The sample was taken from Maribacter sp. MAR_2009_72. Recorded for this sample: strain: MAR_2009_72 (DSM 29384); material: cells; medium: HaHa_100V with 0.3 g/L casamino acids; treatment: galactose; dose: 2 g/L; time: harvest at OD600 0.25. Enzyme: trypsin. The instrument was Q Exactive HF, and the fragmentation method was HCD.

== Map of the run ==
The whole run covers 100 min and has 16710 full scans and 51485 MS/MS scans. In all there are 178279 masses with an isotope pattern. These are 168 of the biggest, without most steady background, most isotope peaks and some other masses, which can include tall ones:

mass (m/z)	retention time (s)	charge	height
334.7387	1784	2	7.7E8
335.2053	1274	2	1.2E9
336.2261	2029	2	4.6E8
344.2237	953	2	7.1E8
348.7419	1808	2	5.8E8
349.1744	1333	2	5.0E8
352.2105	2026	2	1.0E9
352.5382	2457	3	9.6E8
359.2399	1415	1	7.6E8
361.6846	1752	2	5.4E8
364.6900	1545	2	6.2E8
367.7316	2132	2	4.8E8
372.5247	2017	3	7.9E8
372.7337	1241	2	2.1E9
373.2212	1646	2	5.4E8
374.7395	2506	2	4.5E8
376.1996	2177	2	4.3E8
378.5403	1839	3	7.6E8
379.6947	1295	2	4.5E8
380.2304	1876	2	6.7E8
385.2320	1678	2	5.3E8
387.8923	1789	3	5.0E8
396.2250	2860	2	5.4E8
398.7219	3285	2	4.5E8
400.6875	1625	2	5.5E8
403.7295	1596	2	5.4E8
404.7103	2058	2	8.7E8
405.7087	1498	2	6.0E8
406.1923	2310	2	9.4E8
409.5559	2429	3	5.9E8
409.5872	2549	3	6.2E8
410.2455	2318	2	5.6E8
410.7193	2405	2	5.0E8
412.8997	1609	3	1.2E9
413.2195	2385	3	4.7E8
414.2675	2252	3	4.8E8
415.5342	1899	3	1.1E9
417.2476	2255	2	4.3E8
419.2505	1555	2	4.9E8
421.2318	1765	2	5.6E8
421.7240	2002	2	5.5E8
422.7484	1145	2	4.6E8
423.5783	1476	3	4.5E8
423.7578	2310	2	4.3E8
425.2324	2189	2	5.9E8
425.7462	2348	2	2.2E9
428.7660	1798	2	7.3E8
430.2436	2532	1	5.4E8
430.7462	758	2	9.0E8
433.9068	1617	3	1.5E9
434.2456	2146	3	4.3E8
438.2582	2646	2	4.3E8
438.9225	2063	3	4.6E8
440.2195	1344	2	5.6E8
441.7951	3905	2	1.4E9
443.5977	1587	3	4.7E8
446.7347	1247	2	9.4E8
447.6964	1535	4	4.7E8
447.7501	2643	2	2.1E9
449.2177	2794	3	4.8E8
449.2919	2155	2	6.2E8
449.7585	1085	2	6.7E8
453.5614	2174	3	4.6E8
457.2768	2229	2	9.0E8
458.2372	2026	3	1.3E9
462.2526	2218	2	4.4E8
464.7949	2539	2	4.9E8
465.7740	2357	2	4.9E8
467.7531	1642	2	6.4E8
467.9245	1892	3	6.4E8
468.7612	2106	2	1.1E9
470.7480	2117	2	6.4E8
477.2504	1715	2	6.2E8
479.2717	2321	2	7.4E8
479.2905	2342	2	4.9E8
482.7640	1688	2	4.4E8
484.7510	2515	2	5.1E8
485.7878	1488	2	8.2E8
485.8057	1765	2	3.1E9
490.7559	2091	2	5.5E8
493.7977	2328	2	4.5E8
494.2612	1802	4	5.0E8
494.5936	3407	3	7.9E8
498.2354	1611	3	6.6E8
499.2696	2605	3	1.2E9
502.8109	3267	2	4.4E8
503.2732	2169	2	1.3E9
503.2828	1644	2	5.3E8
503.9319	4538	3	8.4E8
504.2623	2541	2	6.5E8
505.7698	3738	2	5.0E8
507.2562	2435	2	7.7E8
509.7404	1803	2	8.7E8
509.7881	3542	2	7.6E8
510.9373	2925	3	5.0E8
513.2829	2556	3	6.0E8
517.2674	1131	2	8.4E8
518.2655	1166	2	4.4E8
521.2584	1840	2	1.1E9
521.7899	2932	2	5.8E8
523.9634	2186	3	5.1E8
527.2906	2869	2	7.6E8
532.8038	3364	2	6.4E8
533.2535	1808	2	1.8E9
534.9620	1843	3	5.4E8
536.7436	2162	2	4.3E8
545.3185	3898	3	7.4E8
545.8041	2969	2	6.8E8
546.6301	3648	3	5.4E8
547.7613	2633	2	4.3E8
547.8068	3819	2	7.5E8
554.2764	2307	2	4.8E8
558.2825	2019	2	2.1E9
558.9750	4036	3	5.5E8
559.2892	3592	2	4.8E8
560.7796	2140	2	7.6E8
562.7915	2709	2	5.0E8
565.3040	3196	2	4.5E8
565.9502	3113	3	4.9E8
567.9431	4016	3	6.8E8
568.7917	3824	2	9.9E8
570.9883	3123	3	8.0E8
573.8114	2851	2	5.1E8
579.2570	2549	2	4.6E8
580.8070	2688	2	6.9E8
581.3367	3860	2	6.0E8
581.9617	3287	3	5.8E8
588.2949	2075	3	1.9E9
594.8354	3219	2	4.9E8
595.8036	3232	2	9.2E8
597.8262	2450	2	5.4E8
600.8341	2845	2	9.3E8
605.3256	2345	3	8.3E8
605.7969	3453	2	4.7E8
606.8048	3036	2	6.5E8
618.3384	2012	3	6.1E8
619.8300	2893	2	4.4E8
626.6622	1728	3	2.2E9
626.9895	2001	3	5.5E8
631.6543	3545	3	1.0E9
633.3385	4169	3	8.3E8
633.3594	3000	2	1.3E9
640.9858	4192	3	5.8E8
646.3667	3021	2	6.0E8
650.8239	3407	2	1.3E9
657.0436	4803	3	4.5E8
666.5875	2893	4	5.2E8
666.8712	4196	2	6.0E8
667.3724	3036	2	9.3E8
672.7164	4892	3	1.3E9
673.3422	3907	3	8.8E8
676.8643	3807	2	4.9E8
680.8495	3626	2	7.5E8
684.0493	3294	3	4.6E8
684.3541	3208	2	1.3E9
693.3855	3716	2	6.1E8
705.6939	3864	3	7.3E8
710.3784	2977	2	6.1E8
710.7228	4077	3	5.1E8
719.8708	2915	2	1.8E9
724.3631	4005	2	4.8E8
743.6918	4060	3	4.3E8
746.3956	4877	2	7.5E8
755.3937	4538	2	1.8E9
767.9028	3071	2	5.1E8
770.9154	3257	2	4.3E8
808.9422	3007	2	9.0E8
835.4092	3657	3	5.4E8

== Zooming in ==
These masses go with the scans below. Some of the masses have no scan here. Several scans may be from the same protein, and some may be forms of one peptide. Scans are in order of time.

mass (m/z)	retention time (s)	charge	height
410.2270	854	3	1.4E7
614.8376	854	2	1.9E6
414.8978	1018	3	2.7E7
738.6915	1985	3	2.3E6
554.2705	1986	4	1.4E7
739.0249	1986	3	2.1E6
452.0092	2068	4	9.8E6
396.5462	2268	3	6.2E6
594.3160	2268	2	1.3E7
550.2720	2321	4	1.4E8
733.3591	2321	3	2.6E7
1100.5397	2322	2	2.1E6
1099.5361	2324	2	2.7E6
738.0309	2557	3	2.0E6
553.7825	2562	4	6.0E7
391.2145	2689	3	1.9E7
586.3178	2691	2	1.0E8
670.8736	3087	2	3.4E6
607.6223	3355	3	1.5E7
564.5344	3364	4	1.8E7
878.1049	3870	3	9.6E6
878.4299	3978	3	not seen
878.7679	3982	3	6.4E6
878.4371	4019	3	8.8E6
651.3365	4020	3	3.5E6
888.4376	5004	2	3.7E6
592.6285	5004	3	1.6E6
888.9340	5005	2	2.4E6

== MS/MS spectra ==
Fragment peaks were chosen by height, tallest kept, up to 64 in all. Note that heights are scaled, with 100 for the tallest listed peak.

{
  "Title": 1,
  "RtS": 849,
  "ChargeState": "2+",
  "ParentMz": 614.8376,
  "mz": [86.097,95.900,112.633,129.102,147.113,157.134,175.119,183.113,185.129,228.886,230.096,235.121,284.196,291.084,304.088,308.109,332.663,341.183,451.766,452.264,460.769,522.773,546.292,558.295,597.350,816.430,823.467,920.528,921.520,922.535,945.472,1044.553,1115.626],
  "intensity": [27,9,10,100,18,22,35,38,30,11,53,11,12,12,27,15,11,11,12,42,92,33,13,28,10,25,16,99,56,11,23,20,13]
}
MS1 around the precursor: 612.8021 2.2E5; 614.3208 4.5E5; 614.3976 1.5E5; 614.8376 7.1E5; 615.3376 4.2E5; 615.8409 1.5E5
Sequences that fit:
  LAVENRPNTSK | 95%
Interpreted peaks:
m/z 86.097: immonium L/I
m/z 129.102: y1-H2O
m/z 147.113: y1
m/z 157.134: a2
m/z 185.129: b2
m/z 284.196: b3
m/z 522.773: y9^2
m/z 546.292: y5
m/z 558.295: y10^2
m/z 816.430: y7
m/z 945.472: y8
m/z 1044.553: y9

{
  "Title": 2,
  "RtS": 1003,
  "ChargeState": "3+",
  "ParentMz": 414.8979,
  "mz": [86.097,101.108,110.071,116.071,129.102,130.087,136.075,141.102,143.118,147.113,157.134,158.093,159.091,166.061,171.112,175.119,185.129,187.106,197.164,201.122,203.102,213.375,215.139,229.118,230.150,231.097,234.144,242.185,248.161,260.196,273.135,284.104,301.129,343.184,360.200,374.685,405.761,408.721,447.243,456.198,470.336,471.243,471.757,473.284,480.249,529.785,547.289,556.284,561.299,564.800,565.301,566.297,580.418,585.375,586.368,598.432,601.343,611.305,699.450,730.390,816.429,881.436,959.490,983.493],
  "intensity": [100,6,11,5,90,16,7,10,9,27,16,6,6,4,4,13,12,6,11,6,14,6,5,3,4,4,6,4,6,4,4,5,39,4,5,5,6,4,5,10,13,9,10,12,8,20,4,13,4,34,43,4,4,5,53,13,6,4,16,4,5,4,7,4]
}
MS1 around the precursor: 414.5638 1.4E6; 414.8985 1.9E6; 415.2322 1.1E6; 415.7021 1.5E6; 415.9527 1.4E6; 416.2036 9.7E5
Relative to scan 1, this peptide measures about 14.01 Da heavier. The peaks in common include that scan's b2, y1 and y7. Shifted by that mass, divided by the ion's charge: scan 1's y8 to 959.490, y9^2 to 529.785, y10^2 to 565.301.
Sequences that fit:
  LAVE[+14.0157]NRPNTSK | 90%
Interpreted peaks:
m/z 86.097: immonium L/I
m/z 101.108: immonium K
m/z 129.102: y1-H2O
m/z 130.087: y1-NH3
m/z 147.113: y1
m/z 157.134: a2
m/z 185.129: b2
m/z 234.144: y2
m/z 343.184: y6-NH3^2
m/z 408.721: y7^2
m/z 471.243: y8-H2O^2
m/z 480.249: y8^2
m/z 529.785: y9^2
m/z 565.301: y10^2
m/z 816.429: y7
m/z 959.490: y8

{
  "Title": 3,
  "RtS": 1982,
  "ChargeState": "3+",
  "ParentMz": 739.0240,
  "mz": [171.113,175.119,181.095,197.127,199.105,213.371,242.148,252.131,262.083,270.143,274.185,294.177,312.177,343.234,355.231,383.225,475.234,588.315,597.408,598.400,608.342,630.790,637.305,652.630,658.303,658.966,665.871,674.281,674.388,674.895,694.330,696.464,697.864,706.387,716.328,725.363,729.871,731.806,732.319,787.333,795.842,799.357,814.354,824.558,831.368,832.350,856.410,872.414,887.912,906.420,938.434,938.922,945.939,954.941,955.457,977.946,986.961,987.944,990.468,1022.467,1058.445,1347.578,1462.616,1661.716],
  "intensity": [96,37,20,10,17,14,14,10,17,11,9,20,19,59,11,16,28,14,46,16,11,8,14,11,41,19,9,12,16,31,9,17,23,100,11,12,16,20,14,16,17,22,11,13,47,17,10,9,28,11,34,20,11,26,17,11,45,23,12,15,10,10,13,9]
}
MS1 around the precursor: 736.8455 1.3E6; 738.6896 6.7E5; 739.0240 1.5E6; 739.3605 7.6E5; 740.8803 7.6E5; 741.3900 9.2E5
Sequences that fit:
  AVAPTLAQDSTTGEM[+15.9949]HLYHR selected as M+1 | 99%
Interpreted peaks:
m/z 171.113: b2
m/z 175.119: y1
m/z 242.148: b3
m/z 252.131: int(APT-H2O)
m/z 270.143: int(APT)
m/z 312.177: y2
m/z 383.225: int(APTL)
m/z 475.234: y3
m/z 588.315: y4
m/z 630.790: y10^2
m/z 658.303: y17^3
m/z 731.806: y12^2
m/z 787.333: y13-NH3^2
m/z 795.842: y13^2
m/z 831.368: y14^2
m/z 872.414: y6
m/z 887.912: y15^2
m/z 938.434: y16^2
m/z 977.946: y17-H2O^2
m/z 986.961: y17^2
m/z 1022.467: y18^2
m/z 1347.578: y11
m/z 1462.616: y12
m/z 1661.716: y14

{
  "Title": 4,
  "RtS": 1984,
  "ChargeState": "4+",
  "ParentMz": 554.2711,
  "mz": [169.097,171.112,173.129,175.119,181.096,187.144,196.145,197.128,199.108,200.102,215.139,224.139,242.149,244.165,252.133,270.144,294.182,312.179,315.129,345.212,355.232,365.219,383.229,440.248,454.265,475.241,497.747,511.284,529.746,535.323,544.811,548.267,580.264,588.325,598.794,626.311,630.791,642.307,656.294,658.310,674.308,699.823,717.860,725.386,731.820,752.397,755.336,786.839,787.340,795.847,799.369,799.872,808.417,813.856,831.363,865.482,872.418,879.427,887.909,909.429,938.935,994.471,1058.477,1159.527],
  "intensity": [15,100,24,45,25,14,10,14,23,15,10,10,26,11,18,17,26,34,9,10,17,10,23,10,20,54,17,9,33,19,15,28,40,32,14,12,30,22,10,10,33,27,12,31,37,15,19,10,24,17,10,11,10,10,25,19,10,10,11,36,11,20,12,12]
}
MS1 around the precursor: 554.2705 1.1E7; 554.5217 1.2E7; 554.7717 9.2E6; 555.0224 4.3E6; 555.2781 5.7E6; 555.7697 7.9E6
Sequences that fit:
  AVAPTLAQDSTTGEM[+15.9949]HLYHR | 99%
Interpreted peaks:
m/z 169.097: int(AP)
m/z 171.112: b2
m/z 175.119: y1
m/z 181.096: int(PT-H2O)
m/z 187.144: int(TL-CO)
m/z 197.128: int(TL-H2O)
m/z 199.108: int(PT)
m/z 200.102: int(AQ)
m/z 215.139: int(TL)
m/z 224.139: b3-H2O
m/z 242.149: b3
m/z 252.133: int(APT-H2O)
m/z 270.144: int(APT)
m/z 312.179: y2
m/z 315.129: int(AQD)
m/z 383.229: int(APTL)
m/z 440.248: b5
m/z 475.241: y3
m/z 497.747: y8-CH4SO^2
m/z 511.284: int(PTLAQ)
m/z 529.746: y8^2
m/z 535.323: b6-H2O
m/z 548.267: y9-CH4SO^2
m/z 580.264: y9^2
m/z 588.325: y4
m/z 598.794: y10-CH4SO^2
m/z 626.311: int(PTLAQD)
m/z 630.791: y10^2
m/z 642.307: y11-CH4SO^2
m/z 658.310: y17^3
m/z 674.308: y11^2
m/z 699.823: y12-CH4SO^2
m/z 725.386: y5
m/z 731.820: y12^2
m/z 786.839: y13-H2O^2
m/z 787.340: y13-NH3^2
m/z 795.847: y13^2
m/z 799.369: y14-CH4SO^2
m/z 799.872: y14-CH4SO^2 isotope
m/z 808.417: y6-CH4SO
m/z 831.363: y14^2
m/z 872.418: y6
m/z 887.909: y15^2
m/z 1058.477: y8
m/z 1159.527: y9

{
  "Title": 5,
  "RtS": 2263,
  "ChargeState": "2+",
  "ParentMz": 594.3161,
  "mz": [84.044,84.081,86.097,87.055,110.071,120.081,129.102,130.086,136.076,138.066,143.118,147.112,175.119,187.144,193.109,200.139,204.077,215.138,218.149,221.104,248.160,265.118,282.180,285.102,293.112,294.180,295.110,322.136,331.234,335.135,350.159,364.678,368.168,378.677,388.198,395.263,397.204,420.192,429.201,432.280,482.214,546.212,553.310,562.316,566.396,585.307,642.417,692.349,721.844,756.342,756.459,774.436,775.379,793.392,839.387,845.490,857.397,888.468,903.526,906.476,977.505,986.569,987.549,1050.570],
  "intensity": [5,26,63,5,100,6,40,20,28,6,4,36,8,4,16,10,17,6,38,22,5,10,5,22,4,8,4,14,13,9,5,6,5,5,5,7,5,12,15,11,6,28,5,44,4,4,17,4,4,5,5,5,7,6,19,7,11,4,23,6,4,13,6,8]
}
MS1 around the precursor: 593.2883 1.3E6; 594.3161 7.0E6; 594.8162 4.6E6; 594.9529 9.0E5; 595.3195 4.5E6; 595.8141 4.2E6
Sequences that fit:
  HM[+15.9949]FNPLTIAK | 99%
Interpreted peaks:
m/z 84.081: immonium K-NH3
m/z 86.097: immonium L/I
m/z 87.055: immonium N
m/z 110.071: immonium H
m/z 120.081: immonium F
m/z 129.102: y1-H2O
m/z 130.086: y1-NH3
m/z 147.112: y1
m/z 187.144: int(LT-CO)
m/z 200.139: y2-H2O
m/z 215.138: int(LT)
m/z 218.149: y2
m/z 221.104: b2-CH4SO
m/z 285.102: b2
m/z 295.110: int(M[+15.9949]F)
m/z 322.136: b5^2
m/z 331.234: y3
m/z 368.168: b3-CH4SO
m/z 378.677: b6^2
m/z 420.192: b7-H2O^2
m/z 429.201: b7^2
m/z 432.280: y4
m/z 482.214: b4-CH4SO
m/z 546.212: b4
m/z 562.316: parent-CH4SO^2
m/z 585.307: parent-H2O^2
m/z 642.417: y6
m/z 692.349: b6-CH4SO
m/z 756.342: b6
m/z 756.459: y7
m/z 839.387: b7-H2O
m/z 857.397: b7
m/z 903.526: y8
m/z 906.476: b8-CH4SO
m/z 986.569: y9-CH4SO
m/z 1050.570: y9

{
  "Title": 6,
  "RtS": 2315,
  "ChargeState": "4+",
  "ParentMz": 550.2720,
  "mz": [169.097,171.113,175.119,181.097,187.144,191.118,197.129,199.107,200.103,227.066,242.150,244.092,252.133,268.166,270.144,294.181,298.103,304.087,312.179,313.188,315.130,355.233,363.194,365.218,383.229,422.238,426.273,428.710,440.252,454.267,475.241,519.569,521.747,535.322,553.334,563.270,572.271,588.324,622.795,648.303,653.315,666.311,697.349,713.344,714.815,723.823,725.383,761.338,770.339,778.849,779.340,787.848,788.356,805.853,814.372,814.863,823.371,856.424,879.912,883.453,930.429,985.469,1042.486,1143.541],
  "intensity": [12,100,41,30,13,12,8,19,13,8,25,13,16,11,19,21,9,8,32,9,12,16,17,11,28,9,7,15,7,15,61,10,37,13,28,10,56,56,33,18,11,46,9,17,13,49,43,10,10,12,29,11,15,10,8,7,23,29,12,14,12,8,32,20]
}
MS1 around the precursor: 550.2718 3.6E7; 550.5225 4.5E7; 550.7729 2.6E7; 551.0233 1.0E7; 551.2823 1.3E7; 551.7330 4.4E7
Against scan 4, this peptide measures about 16.00 Da lighter. Recurring here: scan 4's b2, b3, b5, y1, y2, y3, y4 and y5. Moved by the same mass, divided by the ion's charge: that scan's y6 to 856.424, y8 to 1042.486, y8^2 to 521.747, y9 to 1143.541, y9^2 to 572.271.
Sequences that fit:
  AVAPTLAQDSTTGEMHLYHR | 99%
Interpreted peaks:
m/z 169.097: int(AP)
m/z 171.113: b2
m/z 175.119: y1
m/z 181.097: int(PT-H2O)
m/z 199.107: int(PT)
m/z 200.103: int(AQ)
m/z 242.150: b3
m/z 244.092: int(QD)
m/z 252.133: int(APT-H2O)
m/z 268.166: int(VAP)
m/z 270.144: int(APT)
m/z 312.179: y2
m/z 313.188: int(LAQ)
m/z 315.130: int(AQD)
m/z 363.194: y5^2
m/z 383.229: int(APTL)
m/z 422.238: b5-H2O
m/z 440.252: b5
m/z 475.241: y3
m/z 521.747: y8^2
m/z 535.322: b6-H2O
m/z 553.334: b6
m/z 563.270: y9-H2O^2
m/z 572.271: y9^2
m/z 588.324: y4
m/z 622.795: y10^2
m/z 666.311: y11^2
m/z 714.815: y12-H2O^2
m/z 723.823: y12^2
m/z 725.383: y5
m/z 778.849: y13-H2O^2
m/z 779.340: y13-NH3^2
m/z 787.848: y13^2
m/z 788.356: y13^2 isotope
m/z 814.372: y14-H2O^2
m/z 814.863: y14-NH3^2
m/z 823.371: y14^2
m/z 856.424: y6
m/z 879.912: y15^2
m/z 930.429: y16^2
m/z 985.469: y7
m/z 1042.486: y8
m/z 1143.541: y9

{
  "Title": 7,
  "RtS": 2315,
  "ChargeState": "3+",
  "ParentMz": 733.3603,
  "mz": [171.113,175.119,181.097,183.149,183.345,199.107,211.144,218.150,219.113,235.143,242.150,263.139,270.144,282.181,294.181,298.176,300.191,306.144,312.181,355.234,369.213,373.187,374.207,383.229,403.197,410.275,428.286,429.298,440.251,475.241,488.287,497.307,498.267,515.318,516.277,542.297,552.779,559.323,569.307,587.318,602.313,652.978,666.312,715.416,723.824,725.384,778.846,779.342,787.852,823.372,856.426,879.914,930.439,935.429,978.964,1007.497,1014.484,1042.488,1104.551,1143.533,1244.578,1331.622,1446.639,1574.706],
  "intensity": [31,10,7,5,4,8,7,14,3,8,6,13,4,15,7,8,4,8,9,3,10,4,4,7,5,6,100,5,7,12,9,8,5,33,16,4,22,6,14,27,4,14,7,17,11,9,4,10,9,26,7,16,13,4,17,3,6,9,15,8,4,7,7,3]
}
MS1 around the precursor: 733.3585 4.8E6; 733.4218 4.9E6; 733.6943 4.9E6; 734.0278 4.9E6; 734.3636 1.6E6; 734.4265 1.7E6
Same neutral mass as scan 6, at another charge and at about the same time. Shared peaks include scan 6's y8, y9, y11^2, y12^2, y13^2, y14^2, y15^2 and y16^2.
Sequences that fit:
  AVAPTLAQDSTTGEMHLYHR | 99%
Interpreted peaks:
m/z 171.113: b2
m/z 175.119: y1
m/z 242.150: b3
m/z 270.144: int(APT)
m/z 312.181: y2
m/z 369.213: int(VAPT)
m/z 383.229: int(APTL)
m/z 440.251: b5
m/z 475.241: y3
m/z 652.978: y17^3
m/z 666.312: y11^2
m/z 723.824: y12^2
m/z 725.384: y5
m/z 778.846: y13-H2O^2
m/z 779.342: y13-NH3^2
m/z 787.852: y13^2
m/z 823.372: y14^2
m/z 856.426: y6
m/z 879.914: y15^2
m/z 930.439: y16^2
m/z 935.429: b18-NH3^2
m/z 978.964: y17^2
m/z 1014.484: y18^2
m/z 1042.488: y8
m/z 1143.533: y9
m/z 1244.578: y10
m/z 1331.622: y11
m/z 1446.639: y12
m/z 1574.706: y13

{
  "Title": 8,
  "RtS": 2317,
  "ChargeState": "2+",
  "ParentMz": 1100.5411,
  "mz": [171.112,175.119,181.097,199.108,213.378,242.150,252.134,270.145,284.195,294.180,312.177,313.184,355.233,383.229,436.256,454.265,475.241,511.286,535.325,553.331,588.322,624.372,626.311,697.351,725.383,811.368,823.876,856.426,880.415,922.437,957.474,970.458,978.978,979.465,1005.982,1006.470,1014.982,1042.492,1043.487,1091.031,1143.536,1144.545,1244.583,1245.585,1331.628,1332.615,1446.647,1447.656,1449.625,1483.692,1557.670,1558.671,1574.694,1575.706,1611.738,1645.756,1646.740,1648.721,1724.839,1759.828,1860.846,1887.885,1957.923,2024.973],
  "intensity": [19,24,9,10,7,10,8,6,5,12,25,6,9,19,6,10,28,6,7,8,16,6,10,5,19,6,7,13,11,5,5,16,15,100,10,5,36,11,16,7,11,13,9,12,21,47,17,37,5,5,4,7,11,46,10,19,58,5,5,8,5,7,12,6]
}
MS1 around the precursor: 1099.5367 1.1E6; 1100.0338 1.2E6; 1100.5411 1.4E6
Sequences that fit:
  AVAPTLAQ[+0.9840]DSTTGEMHLYHR selected as M+1 | 90%
Interpreted peaks:
m/z 171.112: b2
m/z 175.119: y1
m/z 181.097: int(PT-H2O)
m/z 199.108: int(PT)
m/z 242.150: b3
m/z 252.134: int(APT-H2O)
m/z 270.145: int(APT)
m/z 312.177: y2
m/z 383.229: int(APTL)
m/z 475.241: y3
m/z 535.325: b6-H2O
m/z 553.331: b6
m/z 588.322: y4
m/z 624.372: b7
m/z 725.383: y5
m/z 823.876: y14^2
m/z 856.426: y6
m/z 880.415: y15^2
m/z 970.458: y17-H2O^2
m/z 979.465: y17^2
m/z 1005.982: y18-H2O^2
m/z 1006.470: y18-NH3^2
m/z 1014.982: y18^2
m/z 1042.492: y8
m/z 1043.487: y8 isotope
m/z 1091.031: parent-H2O^2
m/z 1143.536: y9
m/z 1144.545: y9 isotope
m/z 1244.583: y10
m/z 1245.585: y10 isotope
m/z 1331.628: y11
m/z 1446.647: y12
m/z 1447.656: y12 isotope
m/z 1557.670: y13-H2O
m/z 1558.671: y13-NH3
m/z 1575.706: y13
m/z 1611.738: b16
m/z 1646.740: y14
m/z 1724.839: b17
m/z 1759.828: y15
m/z 1860.846: y16
m/z 1887.885: b18
m/z 1957.923: y17
m/z 2024.973: b19

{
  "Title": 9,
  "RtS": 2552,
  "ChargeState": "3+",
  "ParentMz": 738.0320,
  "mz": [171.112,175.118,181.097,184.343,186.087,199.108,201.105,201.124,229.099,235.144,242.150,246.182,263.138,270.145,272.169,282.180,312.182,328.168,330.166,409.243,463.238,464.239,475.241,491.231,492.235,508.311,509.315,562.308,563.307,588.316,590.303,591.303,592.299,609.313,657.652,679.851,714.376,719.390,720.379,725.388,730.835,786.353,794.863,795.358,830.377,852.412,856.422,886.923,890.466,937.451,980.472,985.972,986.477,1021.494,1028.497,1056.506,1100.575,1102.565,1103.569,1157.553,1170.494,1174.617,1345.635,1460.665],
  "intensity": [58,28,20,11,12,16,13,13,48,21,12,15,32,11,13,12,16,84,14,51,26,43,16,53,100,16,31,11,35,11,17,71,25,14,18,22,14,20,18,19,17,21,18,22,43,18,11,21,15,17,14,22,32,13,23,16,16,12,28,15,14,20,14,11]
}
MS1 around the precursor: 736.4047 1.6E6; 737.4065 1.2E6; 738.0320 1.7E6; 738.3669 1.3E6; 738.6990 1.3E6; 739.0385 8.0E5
Relative to scan 7, the neutral mass is about 14.02 Da heavier. Recurring here: scan 7's b2, b3, y1, y2, y3, y5 and y6. Shifted by that mass, divided by the ion's charge: scan 7's y8 to 1056.506, y9 to 1157.553, y11 to 1345.635, y12 to 1460.665, y12^2 to 730.835.
Sequences that fit:
  AVAPTLAQDSTTGE[+14.0157]MHLYHR | 85%
Interpreted peaks:
m/z 171.112: b2
m/z 175.118: y1
m/z 242.150: b3
m/z 270.145: int(APT)
m/z 312.182: y2
m/z 475.241: y3
m/z 657.652: y17^3
m/z 725.388: y5
m/z 730.835: y12^2
m/z 786.353: y13-NH3^2
m/z 794.863: y13^2
m/z 795.358: y13^2 isotope
m/z 830.377: y14^2
m/z 856.422: y6
m/z 886.923: y15^2
m/z 937.451: y16^2
m/z 985.972: y17^2
m/z 986.477: y17^2 isotope
m/z 1021.494: y18^2
m/z 1056.506: y8
m/z 1157.553: y9
m/z 1345.635: y11
m/z 1460.665: y12

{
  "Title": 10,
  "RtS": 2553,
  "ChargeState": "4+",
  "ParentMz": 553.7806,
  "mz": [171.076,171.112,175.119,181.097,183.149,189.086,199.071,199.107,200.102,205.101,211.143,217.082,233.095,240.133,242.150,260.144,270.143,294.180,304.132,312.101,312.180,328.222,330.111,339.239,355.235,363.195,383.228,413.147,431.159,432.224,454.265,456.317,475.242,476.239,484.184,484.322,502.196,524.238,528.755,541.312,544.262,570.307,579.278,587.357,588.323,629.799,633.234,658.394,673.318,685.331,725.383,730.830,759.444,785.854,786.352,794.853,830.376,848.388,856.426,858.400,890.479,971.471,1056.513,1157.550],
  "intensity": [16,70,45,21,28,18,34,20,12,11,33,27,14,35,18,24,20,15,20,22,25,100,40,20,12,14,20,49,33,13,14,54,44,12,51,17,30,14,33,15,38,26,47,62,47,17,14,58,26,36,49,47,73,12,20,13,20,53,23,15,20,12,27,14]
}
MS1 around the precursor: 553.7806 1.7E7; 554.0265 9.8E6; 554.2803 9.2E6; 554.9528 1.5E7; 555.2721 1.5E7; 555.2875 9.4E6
The same neutral mass as scan 9, at another charge and at about the same time. The peaks in common include that scan's y3, y5, y6, y8, y9, y12^2, y13^2 and y14^2.
Sequences that fit:
  AVAPTLAQDSTTGE[+14.0157]MHLYHR | 85%
Interpreted peaks:
m/z 171.112: b2
m/z 175.119: y1
m/z 242.150: b3
m/z 270.143: int(APT)
m/z 312.180: y2
m/z 363.195: y5^2
m/z 383.228: int(APTL)
m/z 475.242: y3
m/z 528.755: y8^2
m/z 579.278: y9^2
m/z 588.323: y4
m/z 629.799: y10^2
m/z 673.318: y11^2
m/z 725.383: y5
m/z 730.830: y12^2
m/z 785.854: y13-H2O^2
m/z 786.352: y13-NH3^2
m/z 794.853: y13^2
m/z 830.376: y14^2
m/z 856.426: y6
m/z 1056.513: y8
m/z 1157.550: y9

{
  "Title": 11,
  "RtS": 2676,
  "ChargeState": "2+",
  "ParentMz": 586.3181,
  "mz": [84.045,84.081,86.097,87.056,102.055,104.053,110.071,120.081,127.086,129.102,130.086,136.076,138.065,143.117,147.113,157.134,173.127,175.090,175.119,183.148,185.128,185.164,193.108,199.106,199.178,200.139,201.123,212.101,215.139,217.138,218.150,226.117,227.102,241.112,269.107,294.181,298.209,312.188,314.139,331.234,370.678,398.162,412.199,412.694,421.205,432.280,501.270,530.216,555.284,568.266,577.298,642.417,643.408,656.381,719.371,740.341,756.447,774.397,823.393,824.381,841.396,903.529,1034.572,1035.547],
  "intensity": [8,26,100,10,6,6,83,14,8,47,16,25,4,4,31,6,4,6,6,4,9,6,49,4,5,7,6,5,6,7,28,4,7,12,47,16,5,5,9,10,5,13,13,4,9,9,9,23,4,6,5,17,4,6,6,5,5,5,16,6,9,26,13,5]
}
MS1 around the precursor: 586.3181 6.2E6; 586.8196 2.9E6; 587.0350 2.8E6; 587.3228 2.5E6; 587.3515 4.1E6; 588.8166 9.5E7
Compared with scan 5, this peptide measures about 16.00 Da lighter. Recurring here: that scan's y1, y2, y3, y4, y6 and y8. Shifted by that mass, divided by the ion's charge: scan 5's b2 to 269.107, b4 to 530.216, b5^2 to 314.139, b6^2 to 370.678, b7 to 841.396.
Sequences that fit:
  HMFNPLTIAK | 99%
Interpreted peaks:
m/z 84.081: immonium K-NH3
m/z 86.097: immonium L/I
m/z 87.056: immonium N
m/z 104.053: immonium M
m/z 110.071: immonium H
m/z 120.081: immonium F
m/z 129.102: y1-H2O
m/z 130.086: y1-NH3
m/z 147.113: y1
m/z 157.134: int(IA-CO)
m/z 185.128: int(IA)
m/z 200.139: y2-H2O
m/z 201.123: y2-NH3
m/z 212.101: int(NP)
m/z 215.139: int(LT)
m/z 218.150: y2
m/z 241.112: a2
m/z 269.107: b2
m/z 314.139: b5^2
m/z 331.234: y3
m/z 370.678: b6^2
m/z 398.162: b3-H2O
m/z 412.199: b7-H2O^2
m/z 412.694: b7-NH3^2
m/z 421.205: b7^2
m/z 432.280: y4
m/z 530.216: b4
m/z 642.417: y6
m/z 823.393: b7-H2O
m/z 824.381: b7-NH3
m/z 841.396: b7
m/z 903.529: y8
m/z 1034.572: y9

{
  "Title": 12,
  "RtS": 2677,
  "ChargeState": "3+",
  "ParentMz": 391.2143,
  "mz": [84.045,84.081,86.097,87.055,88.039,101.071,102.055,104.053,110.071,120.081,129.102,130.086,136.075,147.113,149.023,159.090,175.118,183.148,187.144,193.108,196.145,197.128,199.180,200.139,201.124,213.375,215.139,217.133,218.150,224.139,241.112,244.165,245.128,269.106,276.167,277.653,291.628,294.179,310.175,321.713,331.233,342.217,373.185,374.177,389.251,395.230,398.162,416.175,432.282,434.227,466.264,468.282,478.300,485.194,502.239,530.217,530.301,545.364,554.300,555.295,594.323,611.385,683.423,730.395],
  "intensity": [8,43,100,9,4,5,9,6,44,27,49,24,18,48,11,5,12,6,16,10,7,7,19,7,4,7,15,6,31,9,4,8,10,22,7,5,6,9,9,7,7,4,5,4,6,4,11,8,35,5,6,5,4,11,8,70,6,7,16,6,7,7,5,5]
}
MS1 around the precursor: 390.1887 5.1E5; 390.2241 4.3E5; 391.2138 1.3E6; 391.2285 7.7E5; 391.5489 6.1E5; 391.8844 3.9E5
The same neutral mass as scan 11, in a different charge state and at about the same time. The peaks in common include scan 11's b2, b4, y1, y2, y3 and y4.
Sequences that fit:
  HMFNPLTIAK | 99%
Interpreted peaks:
m/z 84.081: immonium K-NH3
m/z 86.097: immonium L/I
m/z 87.055: immonium N
m/z 104.053: immonium M
m/z 110.071: immonium H
m/z 120.081: immonium F
m/z 129.102: y1-H2O
m/z 130.086: y1-NH3
m/z 147.113: y1
m/z 187.144: int(LT-CO)
m/z 197.128: int(LT-H2O)
m/z 200.139: y2-H2O
m/z 201.124: y2-NH3
m/z 215.139: int(LT)
m/z 218.150: y2
m/z 241.112: a2
m/z 269.106: b2
m/z 321.713: y6^2
m/z 331.233: y3
m/z 398.162: b3-H2O
m/z 416.175: b3
m/z 432.282: y4
m/z 530.217: b4
m/z 545.364: y5

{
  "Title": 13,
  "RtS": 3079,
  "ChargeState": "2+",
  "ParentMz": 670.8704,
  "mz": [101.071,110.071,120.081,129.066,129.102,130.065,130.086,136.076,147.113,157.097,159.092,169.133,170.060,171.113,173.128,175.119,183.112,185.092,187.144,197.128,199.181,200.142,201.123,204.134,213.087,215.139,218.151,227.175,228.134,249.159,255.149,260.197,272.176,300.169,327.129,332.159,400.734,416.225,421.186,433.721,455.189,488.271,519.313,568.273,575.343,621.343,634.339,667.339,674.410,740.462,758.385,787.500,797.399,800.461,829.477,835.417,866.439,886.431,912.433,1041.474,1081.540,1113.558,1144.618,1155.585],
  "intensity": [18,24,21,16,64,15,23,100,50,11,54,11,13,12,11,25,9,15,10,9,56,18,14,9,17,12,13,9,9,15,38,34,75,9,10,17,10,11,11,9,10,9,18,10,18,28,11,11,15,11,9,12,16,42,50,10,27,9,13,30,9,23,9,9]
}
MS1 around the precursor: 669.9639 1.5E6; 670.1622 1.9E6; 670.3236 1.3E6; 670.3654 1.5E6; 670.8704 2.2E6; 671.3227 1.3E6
Sequences that fit:
  VPDNQLVSIDLK | 90%
Interpreted peaks:
m/z 101.071: immonium Q
m/z 129.102: y1-H2O
m/z 130.086: y1-NH3
m/z 147.113: y1
m/z 169.133: a2
m/z 197.128: b2
m/z 260.197: y2
m/z 575.343: y5
m/z 621.343: y11^2
m/z 667.339: b6
m/z 674.410: y6
m/z 787.500: y7
m/z 835.417: b8-H2O
m/z 1081.540: b10
m/z 1144.618: y10

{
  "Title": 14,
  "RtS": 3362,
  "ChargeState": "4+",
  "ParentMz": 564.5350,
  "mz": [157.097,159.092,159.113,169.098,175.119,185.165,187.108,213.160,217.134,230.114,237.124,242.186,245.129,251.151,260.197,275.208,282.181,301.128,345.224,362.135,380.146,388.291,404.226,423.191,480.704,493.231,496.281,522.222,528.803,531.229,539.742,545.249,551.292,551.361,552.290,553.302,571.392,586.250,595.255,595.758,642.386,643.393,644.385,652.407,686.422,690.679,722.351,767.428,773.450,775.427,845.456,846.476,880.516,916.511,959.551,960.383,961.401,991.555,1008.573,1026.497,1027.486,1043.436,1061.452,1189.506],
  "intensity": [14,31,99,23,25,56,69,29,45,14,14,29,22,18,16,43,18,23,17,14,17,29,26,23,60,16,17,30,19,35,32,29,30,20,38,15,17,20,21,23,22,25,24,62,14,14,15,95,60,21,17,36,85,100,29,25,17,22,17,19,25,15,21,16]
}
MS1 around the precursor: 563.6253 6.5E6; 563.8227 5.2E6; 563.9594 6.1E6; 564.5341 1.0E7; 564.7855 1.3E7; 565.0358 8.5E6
Sequences that fit:
  VSPFYHWNDTQLDTYLKK | 90%
Interpreted peaks:
m/z 159.092: immonium W
m/z 159.113: a2
m/z 169.098: b2-H2O
m/z 187.108: b2
m/z 275.208: y2
m/z 362.135: int(DTY-H2O)
m/z 380.146: int(DTY)
m/z 388.291: y3
m/z 493.231: int(LDTY)
m/z 496.281: y8-NH3^2
m/z 545.249: int(PFYH)
m/z 551.361: y4
m/z 652.407: y5
m/z 767.428: y6
m/z 880.516: y7
m/z 991.555: y8-NH3
m/z 1008.573: y8
m/z 1026.497: y16-NH3^2

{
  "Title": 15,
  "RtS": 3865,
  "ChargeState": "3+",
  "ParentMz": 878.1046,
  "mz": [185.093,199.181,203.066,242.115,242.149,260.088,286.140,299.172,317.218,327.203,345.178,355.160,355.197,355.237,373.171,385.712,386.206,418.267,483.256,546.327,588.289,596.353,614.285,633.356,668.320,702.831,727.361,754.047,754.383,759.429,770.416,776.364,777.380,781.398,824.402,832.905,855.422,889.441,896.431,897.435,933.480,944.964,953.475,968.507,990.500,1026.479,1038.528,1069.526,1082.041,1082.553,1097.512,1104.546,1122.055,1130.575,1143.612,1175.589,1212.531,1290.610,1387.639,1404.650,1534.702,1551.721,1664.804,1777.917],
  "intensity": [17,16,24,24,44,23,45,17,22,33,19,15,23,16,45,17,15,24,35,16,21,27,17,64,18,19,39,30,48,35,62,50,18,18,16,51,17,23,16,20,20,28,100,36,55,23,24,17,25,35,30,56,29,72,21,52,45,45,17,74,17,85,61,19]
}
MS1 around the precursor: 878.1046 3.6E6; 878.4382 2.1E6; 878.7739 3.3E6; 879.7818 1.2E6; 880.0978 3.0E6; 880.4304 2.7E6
Sequences that fit:
  LGDSPSGIGAIIFNDANGYHSQTGLK | 99%
Interpreted peaks:
m/z 185.093: int(SP)
m/z 203.066: int(DS)
m/z 242.115: int(PSG)
m/z 242.149: int(IGA)
m/z 260.088: int(GDS)
m/z 286.140: b3
m/z 299.172: int(GIGA)
m/z 317.218: y3
m/z 345.178: a4
m/z 355.160: b4-H2O
m/z 355.197: int(PSGI)
m/z 355.237: int(IGAI)
m/z 373.171: b4
m/z 385.712: y7^2
m/z 418.267: y4
m/z 483.256: int(PSGIGA)
m/z 546.327: y5
m/z 588.289: y11^2
m/z 614.285: b7
m/z 633.356: y6
m/z 702.831: y13^2
m/z 727.361: b8
m/z 770.416: y7
m/z 776.364: y14^2
m/z 824.402: y15-NH3^2
m/z 832.905: y15^2
m/z 855.422: b10
m/z 889.441: y16^2
m/z 933.480: y8
m/z 944.964: y18-NH3^2
m/z 953.475: y18^2
m/z 968.507: b11
m/z 990.500: y9
m/z 1038.528: y20^2
m/z 1082.041: y21^2
m/z 1104.546: y10
m/z 1122.055: y22-NH3^2
m/z 1130.575: y22^2
m/z 1175.589: y11
m/z 1290.610: y12
m/z 1387.639: y13-NH3
m/z 1404.650: y13
m/z 1534.702: y14-NH3
m/z 1551.721: y14
m/z 1664.804: y15

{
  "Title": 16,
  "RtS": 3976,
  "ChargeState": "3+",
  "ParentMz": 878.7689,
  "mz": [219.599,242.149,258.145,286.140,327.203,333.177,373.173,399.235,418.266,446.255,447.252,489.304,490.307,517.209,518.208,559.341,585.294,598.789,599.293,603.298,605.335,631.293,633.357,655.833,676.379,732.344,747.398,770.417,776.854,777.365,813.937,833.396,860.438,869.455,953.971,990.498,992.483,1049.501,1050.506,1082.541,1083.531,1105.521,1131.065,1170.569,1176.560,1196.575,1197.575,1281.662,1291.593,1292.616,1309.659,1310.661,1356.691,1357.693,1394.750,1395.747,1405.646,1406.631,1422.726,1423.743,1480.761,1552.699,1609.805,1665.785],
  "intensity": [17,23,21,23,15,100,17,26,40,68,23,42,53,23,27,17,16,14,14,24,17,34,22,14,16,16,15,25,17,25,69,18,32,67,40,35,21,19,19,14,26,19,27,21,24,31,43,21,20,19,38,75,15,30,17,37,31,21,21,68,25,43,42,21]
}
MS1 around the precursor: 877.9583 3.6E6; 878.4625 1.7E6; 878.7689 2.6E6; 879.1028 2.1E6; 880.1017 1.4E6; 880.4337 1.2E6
Sequences that fit:
  LGDSPSGIGAIIFNDAN[+0.9840]GYHSQTGLK selected as M+1 | 90%
Interpreted peaks:
m/z 242.149: int(IGA)
m/z 258.145: a3
m/z 286.140: b3
m/z 373.173: b4
m/z 418.266: y4
m/z 633.357: y6
m/z 770.417: y7
m/z 776.854: y14^2
m/z 833.396: y15^2
m/z 953.971: y18^2
m/z 990.498: y9
m/z 1082.541: y21^2
m/z 1105.521: y10
m/z 1131.065: y22^2
m/z 1176.560: y11
m/z 1291.593: y12
m/z 1405.646: y13
m/z 1552.699: y14
m/z 1665.785: y15

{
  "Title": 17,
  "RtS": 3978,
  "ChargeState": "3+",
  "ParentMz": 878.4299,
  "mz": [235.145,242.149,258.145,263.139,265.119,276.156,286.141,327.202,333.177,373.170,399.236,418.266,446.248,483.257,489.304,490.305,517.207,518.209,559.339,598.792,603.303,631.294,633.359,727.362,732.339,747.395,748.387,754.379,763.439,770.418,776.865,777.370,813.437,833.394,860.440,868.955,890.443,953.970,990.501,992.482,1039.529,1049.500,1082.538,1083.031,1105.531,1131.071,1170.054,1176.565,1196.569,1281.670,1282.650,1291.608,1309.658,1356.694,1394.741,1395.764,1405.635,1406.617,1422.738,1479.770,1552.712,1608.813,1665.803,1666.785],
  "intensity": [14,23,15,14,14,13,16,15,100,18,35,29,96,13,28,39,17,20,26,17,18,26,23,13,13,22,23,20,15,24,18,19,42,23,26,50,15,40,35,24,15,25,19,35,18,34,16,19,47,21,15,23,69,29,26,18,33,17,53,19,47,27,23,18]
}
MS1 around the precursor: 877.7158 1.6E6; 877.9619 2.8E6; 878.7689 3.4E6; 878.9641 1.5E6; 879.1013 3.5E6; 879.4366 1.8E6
Against scan 15, this peptide measures about 0.98 Da heavier. The peaks in common include that scan's b3, b4, b8, y4, y6, y7 and y9. Shifted by that mass: that scan's y10 to 1105.531, y11 to 1176.565, y12 to 1291.608, y13 to 1405.635, y14 to 1552.712.
Sequences that fit:
  LGDSPSGIGAIIFNDAN[+0.9840]GYHSQTGLK | 99%
Interpreted peaks:
m/z 242.149: int(IGA)
m/z 258.145: a3
m/z 286.141: b3
m/z 373.170: b4
m/z 418.266: y4
m/z 483.257: int(PSGIGA)
m/z 633.359: y6
m/z 727.362: b8
m/z 770.418: y7
m/z 776.865: y14^2
m/z 777.370: y14^2 isotope
m/z 833.394: y15^2
m/z 953.970: y18^2
m/z 990.501: y9
m/z 1082.538: y21^2
m/z 1083.031: y21^2 isotope
m/z 1105.531: y10
m/z 1131.071: y22^2
m/z 1176.565: y11
m/z 1291.608: y12
m/z 1405.635: y13
m/z 1552.712: y14
m/z 1665.803: y15

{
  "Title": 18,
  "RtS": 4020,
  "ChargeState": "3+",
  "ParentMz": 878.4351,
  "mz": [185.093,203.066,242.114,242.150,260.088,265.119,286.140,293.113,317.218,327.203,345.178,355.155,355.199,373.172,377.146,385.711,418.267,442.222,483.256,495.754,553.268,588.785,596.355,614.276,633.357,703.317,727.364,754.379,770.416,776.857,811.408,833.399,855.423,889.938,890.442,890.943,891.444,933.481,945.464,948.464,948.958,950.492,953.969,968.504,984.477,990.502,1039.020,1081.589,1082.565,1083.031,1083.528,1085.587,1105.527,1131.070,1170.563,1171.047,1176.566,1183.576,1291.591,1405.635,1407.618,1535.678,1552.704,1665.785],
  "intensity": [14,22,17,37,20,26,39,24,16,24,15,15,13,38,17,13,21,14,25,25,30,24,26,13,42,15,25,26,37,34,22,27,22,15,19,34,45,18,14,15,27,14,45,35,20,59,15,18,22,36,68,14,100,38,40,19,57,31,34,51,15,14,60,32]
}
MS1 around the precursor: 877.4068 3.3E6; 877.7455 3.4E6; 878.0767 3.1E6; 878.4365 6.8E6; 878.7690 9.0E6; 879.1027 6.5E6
The same precursor as scan 17. Shared peaks include that scan's y12, y13, y14, y14^2, y15, y15^2, y18^2 and y22^2.
Sequences that fit:
  LGDSPSGIGAIIFNDAN[+0.9840]GYHSQTGLK | 99%
Interpreted peaks:
m/z 185.093: int(SP)
m/z 203.066: int(DS)
m/z 242.114: int(PSG)
m/z 242.150: int(IGA)
m/z 260.088: int(GDS)
m/z 286.140: b3
m/z 317.218: y3
m/z 345.178: a4
m/z 355.199: int(PSGI)
m/z 373.172: b4
m/z 377.146: int(FND)
m/z 385.711: y7^2
m/z 418.267: y4
m/z 483.256: int(PSGIGA)
m/z 495.754: y9^2
m/z 553.268: y10^2
m/z 588.785: y11^2
m/z 614.276: b7
m/z 633.357: y6
m/z 703.317: y13^2
m/z 727.364: b8
m/z 770.416: y7
m/z 776.857: y14^2
m/z 833.399: y15^2
m/z 855.423: b10
m/z 889.938: y16^2
m/z 890.442: y16^2 isotope
m/z 890.943: y16^2 2nd isotope
m/z 891.444: y16^2 3rd isotope
m/z 933.481: y8
m/z 945.464: y18-NH3^2
m/z 950.492: b11-H2O
m/z 953.969: y18^2
m/z 968.504: b11
m/z 990.502: y9
m/z 1039.020: y20^2
m/z 1081.589: b12
m/z 1105.527: y10
m/z 1131.070: y22^2
m/z 1176.566: y11
m/z 1291.591: y12
m/z 1405.635: y13
m/z 1535.678: y14-NH3
m/z 1552.704: y14
m/z 1665.785: y15

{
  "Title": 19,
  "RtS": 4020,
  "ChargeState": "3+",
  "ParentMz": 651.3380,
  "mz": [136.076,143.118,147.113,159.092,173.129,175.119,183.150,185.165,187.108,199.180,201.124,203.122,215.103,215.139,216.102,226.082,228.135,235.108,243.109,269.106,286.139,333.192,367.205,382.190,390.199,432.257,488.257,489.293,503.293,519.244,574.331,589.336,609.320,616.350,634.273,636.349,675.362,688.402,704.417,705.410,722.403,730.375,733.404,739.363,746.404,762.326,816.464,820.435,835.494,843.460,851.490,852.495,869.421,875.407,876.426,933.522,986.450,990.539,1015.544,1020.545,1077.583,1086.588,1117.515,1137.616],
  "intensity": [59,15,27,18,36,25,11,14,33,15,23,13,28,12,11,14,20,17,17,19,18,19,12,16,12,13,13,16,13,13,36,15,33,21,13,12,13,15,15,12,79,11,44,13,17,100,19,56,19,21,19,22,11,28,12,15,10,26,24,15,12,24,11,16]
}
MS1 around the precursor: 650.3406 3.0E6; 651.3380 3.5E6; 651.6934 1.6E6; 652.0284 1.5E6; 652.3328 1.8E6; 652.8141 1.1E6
Sequences that fit:
  MHLLNILNQLGADENEK | 99%
Interpreted peaks:
m/z 147.113: y1
m/z 269.106: b2
m/z 382.190: b3
m/z 390.199: y3
m/z 519.244: y4
m/z 609.320: b5
m/z 634.273: y5
m/z 722.403: b6
m/z 762.326: y7
m/z 835.494: b7
m/z 875.407: y8
m/z 986.450: y9-NH3
m/z 1077.583: b9
m/z 1117.515: y10

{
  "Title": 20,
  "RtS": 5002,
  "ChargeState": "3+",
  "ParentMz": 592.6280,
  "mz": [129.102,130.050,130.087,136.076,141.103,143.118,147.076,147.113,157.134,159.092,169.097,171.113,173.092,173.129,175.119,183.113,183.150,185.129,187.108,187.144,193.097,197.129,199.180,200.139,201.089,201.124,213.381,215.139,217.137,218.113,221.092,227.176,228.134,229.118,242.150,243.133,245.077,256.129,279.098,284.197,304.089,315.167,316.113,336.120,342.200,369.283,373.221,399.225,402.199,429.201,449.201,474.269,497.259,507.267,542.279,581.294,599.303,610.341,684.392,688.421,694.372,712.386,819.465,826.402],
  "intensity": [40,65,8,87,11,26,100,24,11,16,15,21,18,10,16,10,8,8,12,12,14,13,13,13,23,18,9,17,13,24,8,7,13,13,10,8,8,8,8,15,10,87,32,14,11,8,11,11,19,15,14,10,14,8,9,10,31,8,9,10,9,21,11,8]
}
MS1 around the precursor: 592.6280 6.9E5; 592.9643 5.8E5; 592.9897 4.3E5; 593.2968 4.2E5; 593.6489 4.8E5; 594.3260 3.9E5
Sequences that fit:
  AEDLLGILGYDVDSPAQ | 99%
Interpreted peaks:
m/z 130.050: y1-NH3
m/z 136.076: immonium Y
m/z 141.103: int(PA-CO)
m/z 143.118: int(LG-CO)
m/z 147.076: y1
m/z 169.097: int(PA)
m/z 171.113: int(LG)
m/z 173.092: a2
m/z 193.097: int(GY-CO)
m/z 199.180: int(LL-CO)
m/z 201.089: b2
m/z 201.124: int(DL-CO)
m/z 218.113: y2
m/z 221.092: int(GY)
m/z 227.176: int(LL)
m/z 229.118: int(DL)
m/z 245.077: int(ED)
m/z 256.129: int(SPA)
m/z 279.098: int(YD)
m/z 284.197: int(LLG)
m/z 315.167: y3
m/z 316.113: b3
m/z 336.120: int(GYD)
m/z 342.200: int(DLL)
m/z 399.225: int(DLLG)
m/z 402.199: y4
m/z 429.201: b4
m/z 449.201: int(LGYD)
m/z 542.279: b5
m/z 581.294: b6-H2O
m/z 599.303: b6
m/z 684.392: a7
m/z 694.372: b7-H2O
m/z 712.386: b7

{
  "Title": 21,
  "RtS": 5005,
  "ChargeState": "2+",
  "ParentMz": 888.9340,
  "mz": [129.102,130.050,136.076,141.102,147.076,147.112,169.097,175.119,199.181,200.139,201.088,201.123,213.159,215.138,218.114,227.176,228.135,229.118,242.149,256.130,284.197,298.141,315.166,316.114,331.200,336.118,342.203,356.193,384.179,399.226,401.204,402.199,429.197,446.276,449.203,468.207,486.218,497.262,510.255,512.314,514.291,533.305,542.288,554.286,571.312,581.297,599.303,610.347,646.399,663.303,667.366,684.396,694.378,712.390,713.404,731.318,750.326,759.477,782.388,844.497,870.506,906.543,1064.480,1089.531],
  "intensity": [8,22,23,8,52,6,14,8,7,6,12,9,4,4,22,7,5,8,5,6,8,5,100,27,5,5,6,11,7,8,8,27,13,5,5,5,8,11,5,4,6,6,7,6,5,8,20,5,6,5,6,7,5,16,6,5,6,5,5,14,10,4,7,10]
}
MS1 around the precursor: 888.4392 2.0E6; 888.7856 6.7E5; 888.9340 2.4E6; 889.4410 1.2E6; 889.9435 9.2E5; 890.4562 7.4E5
Sequences that fit:
  AEDLLGILGYDVDSPAQ selected as M+1 | 99%
Interpreted peaks:
m/z 130.050: y1-NH3
m/z 136.076: immonium Y
m/z 141.102: int(PA-CO)
m/z 147.076: y1
m/z 169.097: int(PA)
m/z 199.181: int(LL-CO)
m/z 201.088: b2
m/z 201.123: int(DL-CO)
m/z 218.114: y2
m/z 227.176: int(LL)
m/z 229.118: int(DL)
m/z 256.130: int(SPA)
m/z 284.197: int(LLG)
m/z 298.141: y3-NH3
m/z 315.166: y3
m/z 316.114: b3
m/z 336.118: int(GYD)
m/z 342.203: int(DLL)
m/z 399.226: int(DLLG)
m/z 401.204: a4
m/z 402.199: y4
m/z 429.197: b4
m/z 449.203: int(LGYD)
m/z 514.291: a5
m/z 542.288: b5
m/z 571.312: a6
m/z 581.297: b6-H2O
m/z 599.303: b6
m/z 684.396: a7
m/z 694.378: b7-H2O
m/z 712.390: b7
m/z 731.318: y7
m/z 1064.480: y10

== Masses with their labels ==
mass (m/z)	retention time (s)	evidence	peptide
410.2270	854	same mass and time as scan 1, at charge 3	LAVENRPNTSK
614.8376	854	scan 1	LAVENRPNTSK
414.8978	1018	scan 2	LAVE[+14.0157]NRPNTSK
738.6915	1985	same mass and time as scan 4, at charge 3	AVAPTLAQDSTTGEM[+15.9949]HLYHR
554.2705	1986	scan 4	AVAPTLAQDSTTGEM[+15.9949]HLYHR
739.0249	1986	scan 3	AVAPTLAQDSTTGEM[+15.9949]HLYHR selected as M+1
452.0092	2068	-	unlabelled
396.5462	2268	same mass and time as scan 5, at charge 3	HM[+15.9949]FNPLTIAK
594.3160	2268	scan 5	HM[+15.9949]FNPLTIAK
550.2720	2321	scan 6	AVAPTLAQDSTTGEMHLYHR
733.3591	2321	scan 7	AVAPTLAQDSTTGEMHLYHR
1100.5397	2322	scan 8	AVAPTLAQ[+0.9840]DSTTGEMHLYHR selected as M+1
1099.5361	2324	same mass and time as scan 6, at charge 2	AVAPTLAQDSTTGEMHLYHR
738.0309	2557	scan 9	AVAPTLAQDSTTGE[+14.0157]MHLYHR
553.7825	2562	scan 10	AVAPTLAQDSTTGE[+14.0157]MHLYHR
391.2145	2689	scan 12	HMFNPLTIAK
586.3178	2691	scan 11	HMFNPLTIAK
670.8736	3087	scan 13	VPDNQLVSIDLK
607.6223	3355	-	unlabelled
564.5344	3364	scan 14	VSPFYHWNDTQLDTYLKK
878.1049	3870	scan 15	LGDSPSGIGAIIFNDANGYHSQTGLK
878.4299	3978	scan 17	LGDSPSGIGAIIFNDAN[+0.9840]GYHSQTGLK
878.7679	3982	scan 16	LGDSPSGIGAIIFNDAN[+0.9840]GYHSQTGLK selected as M+1
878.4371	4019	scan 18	LGDSPSGIGAIIFNDAN[+0.9840]GYHSQTGLK
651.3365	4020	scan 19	MHLLNILNQLGADENEK
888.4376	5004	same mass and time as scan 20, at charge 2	AEDLLGILGYDVDSPAQ
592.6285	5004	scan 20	AEDLLGILGYDVDSPAQ
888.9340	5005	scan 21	AEDLLGILGYDVDSPAQ selected as M+1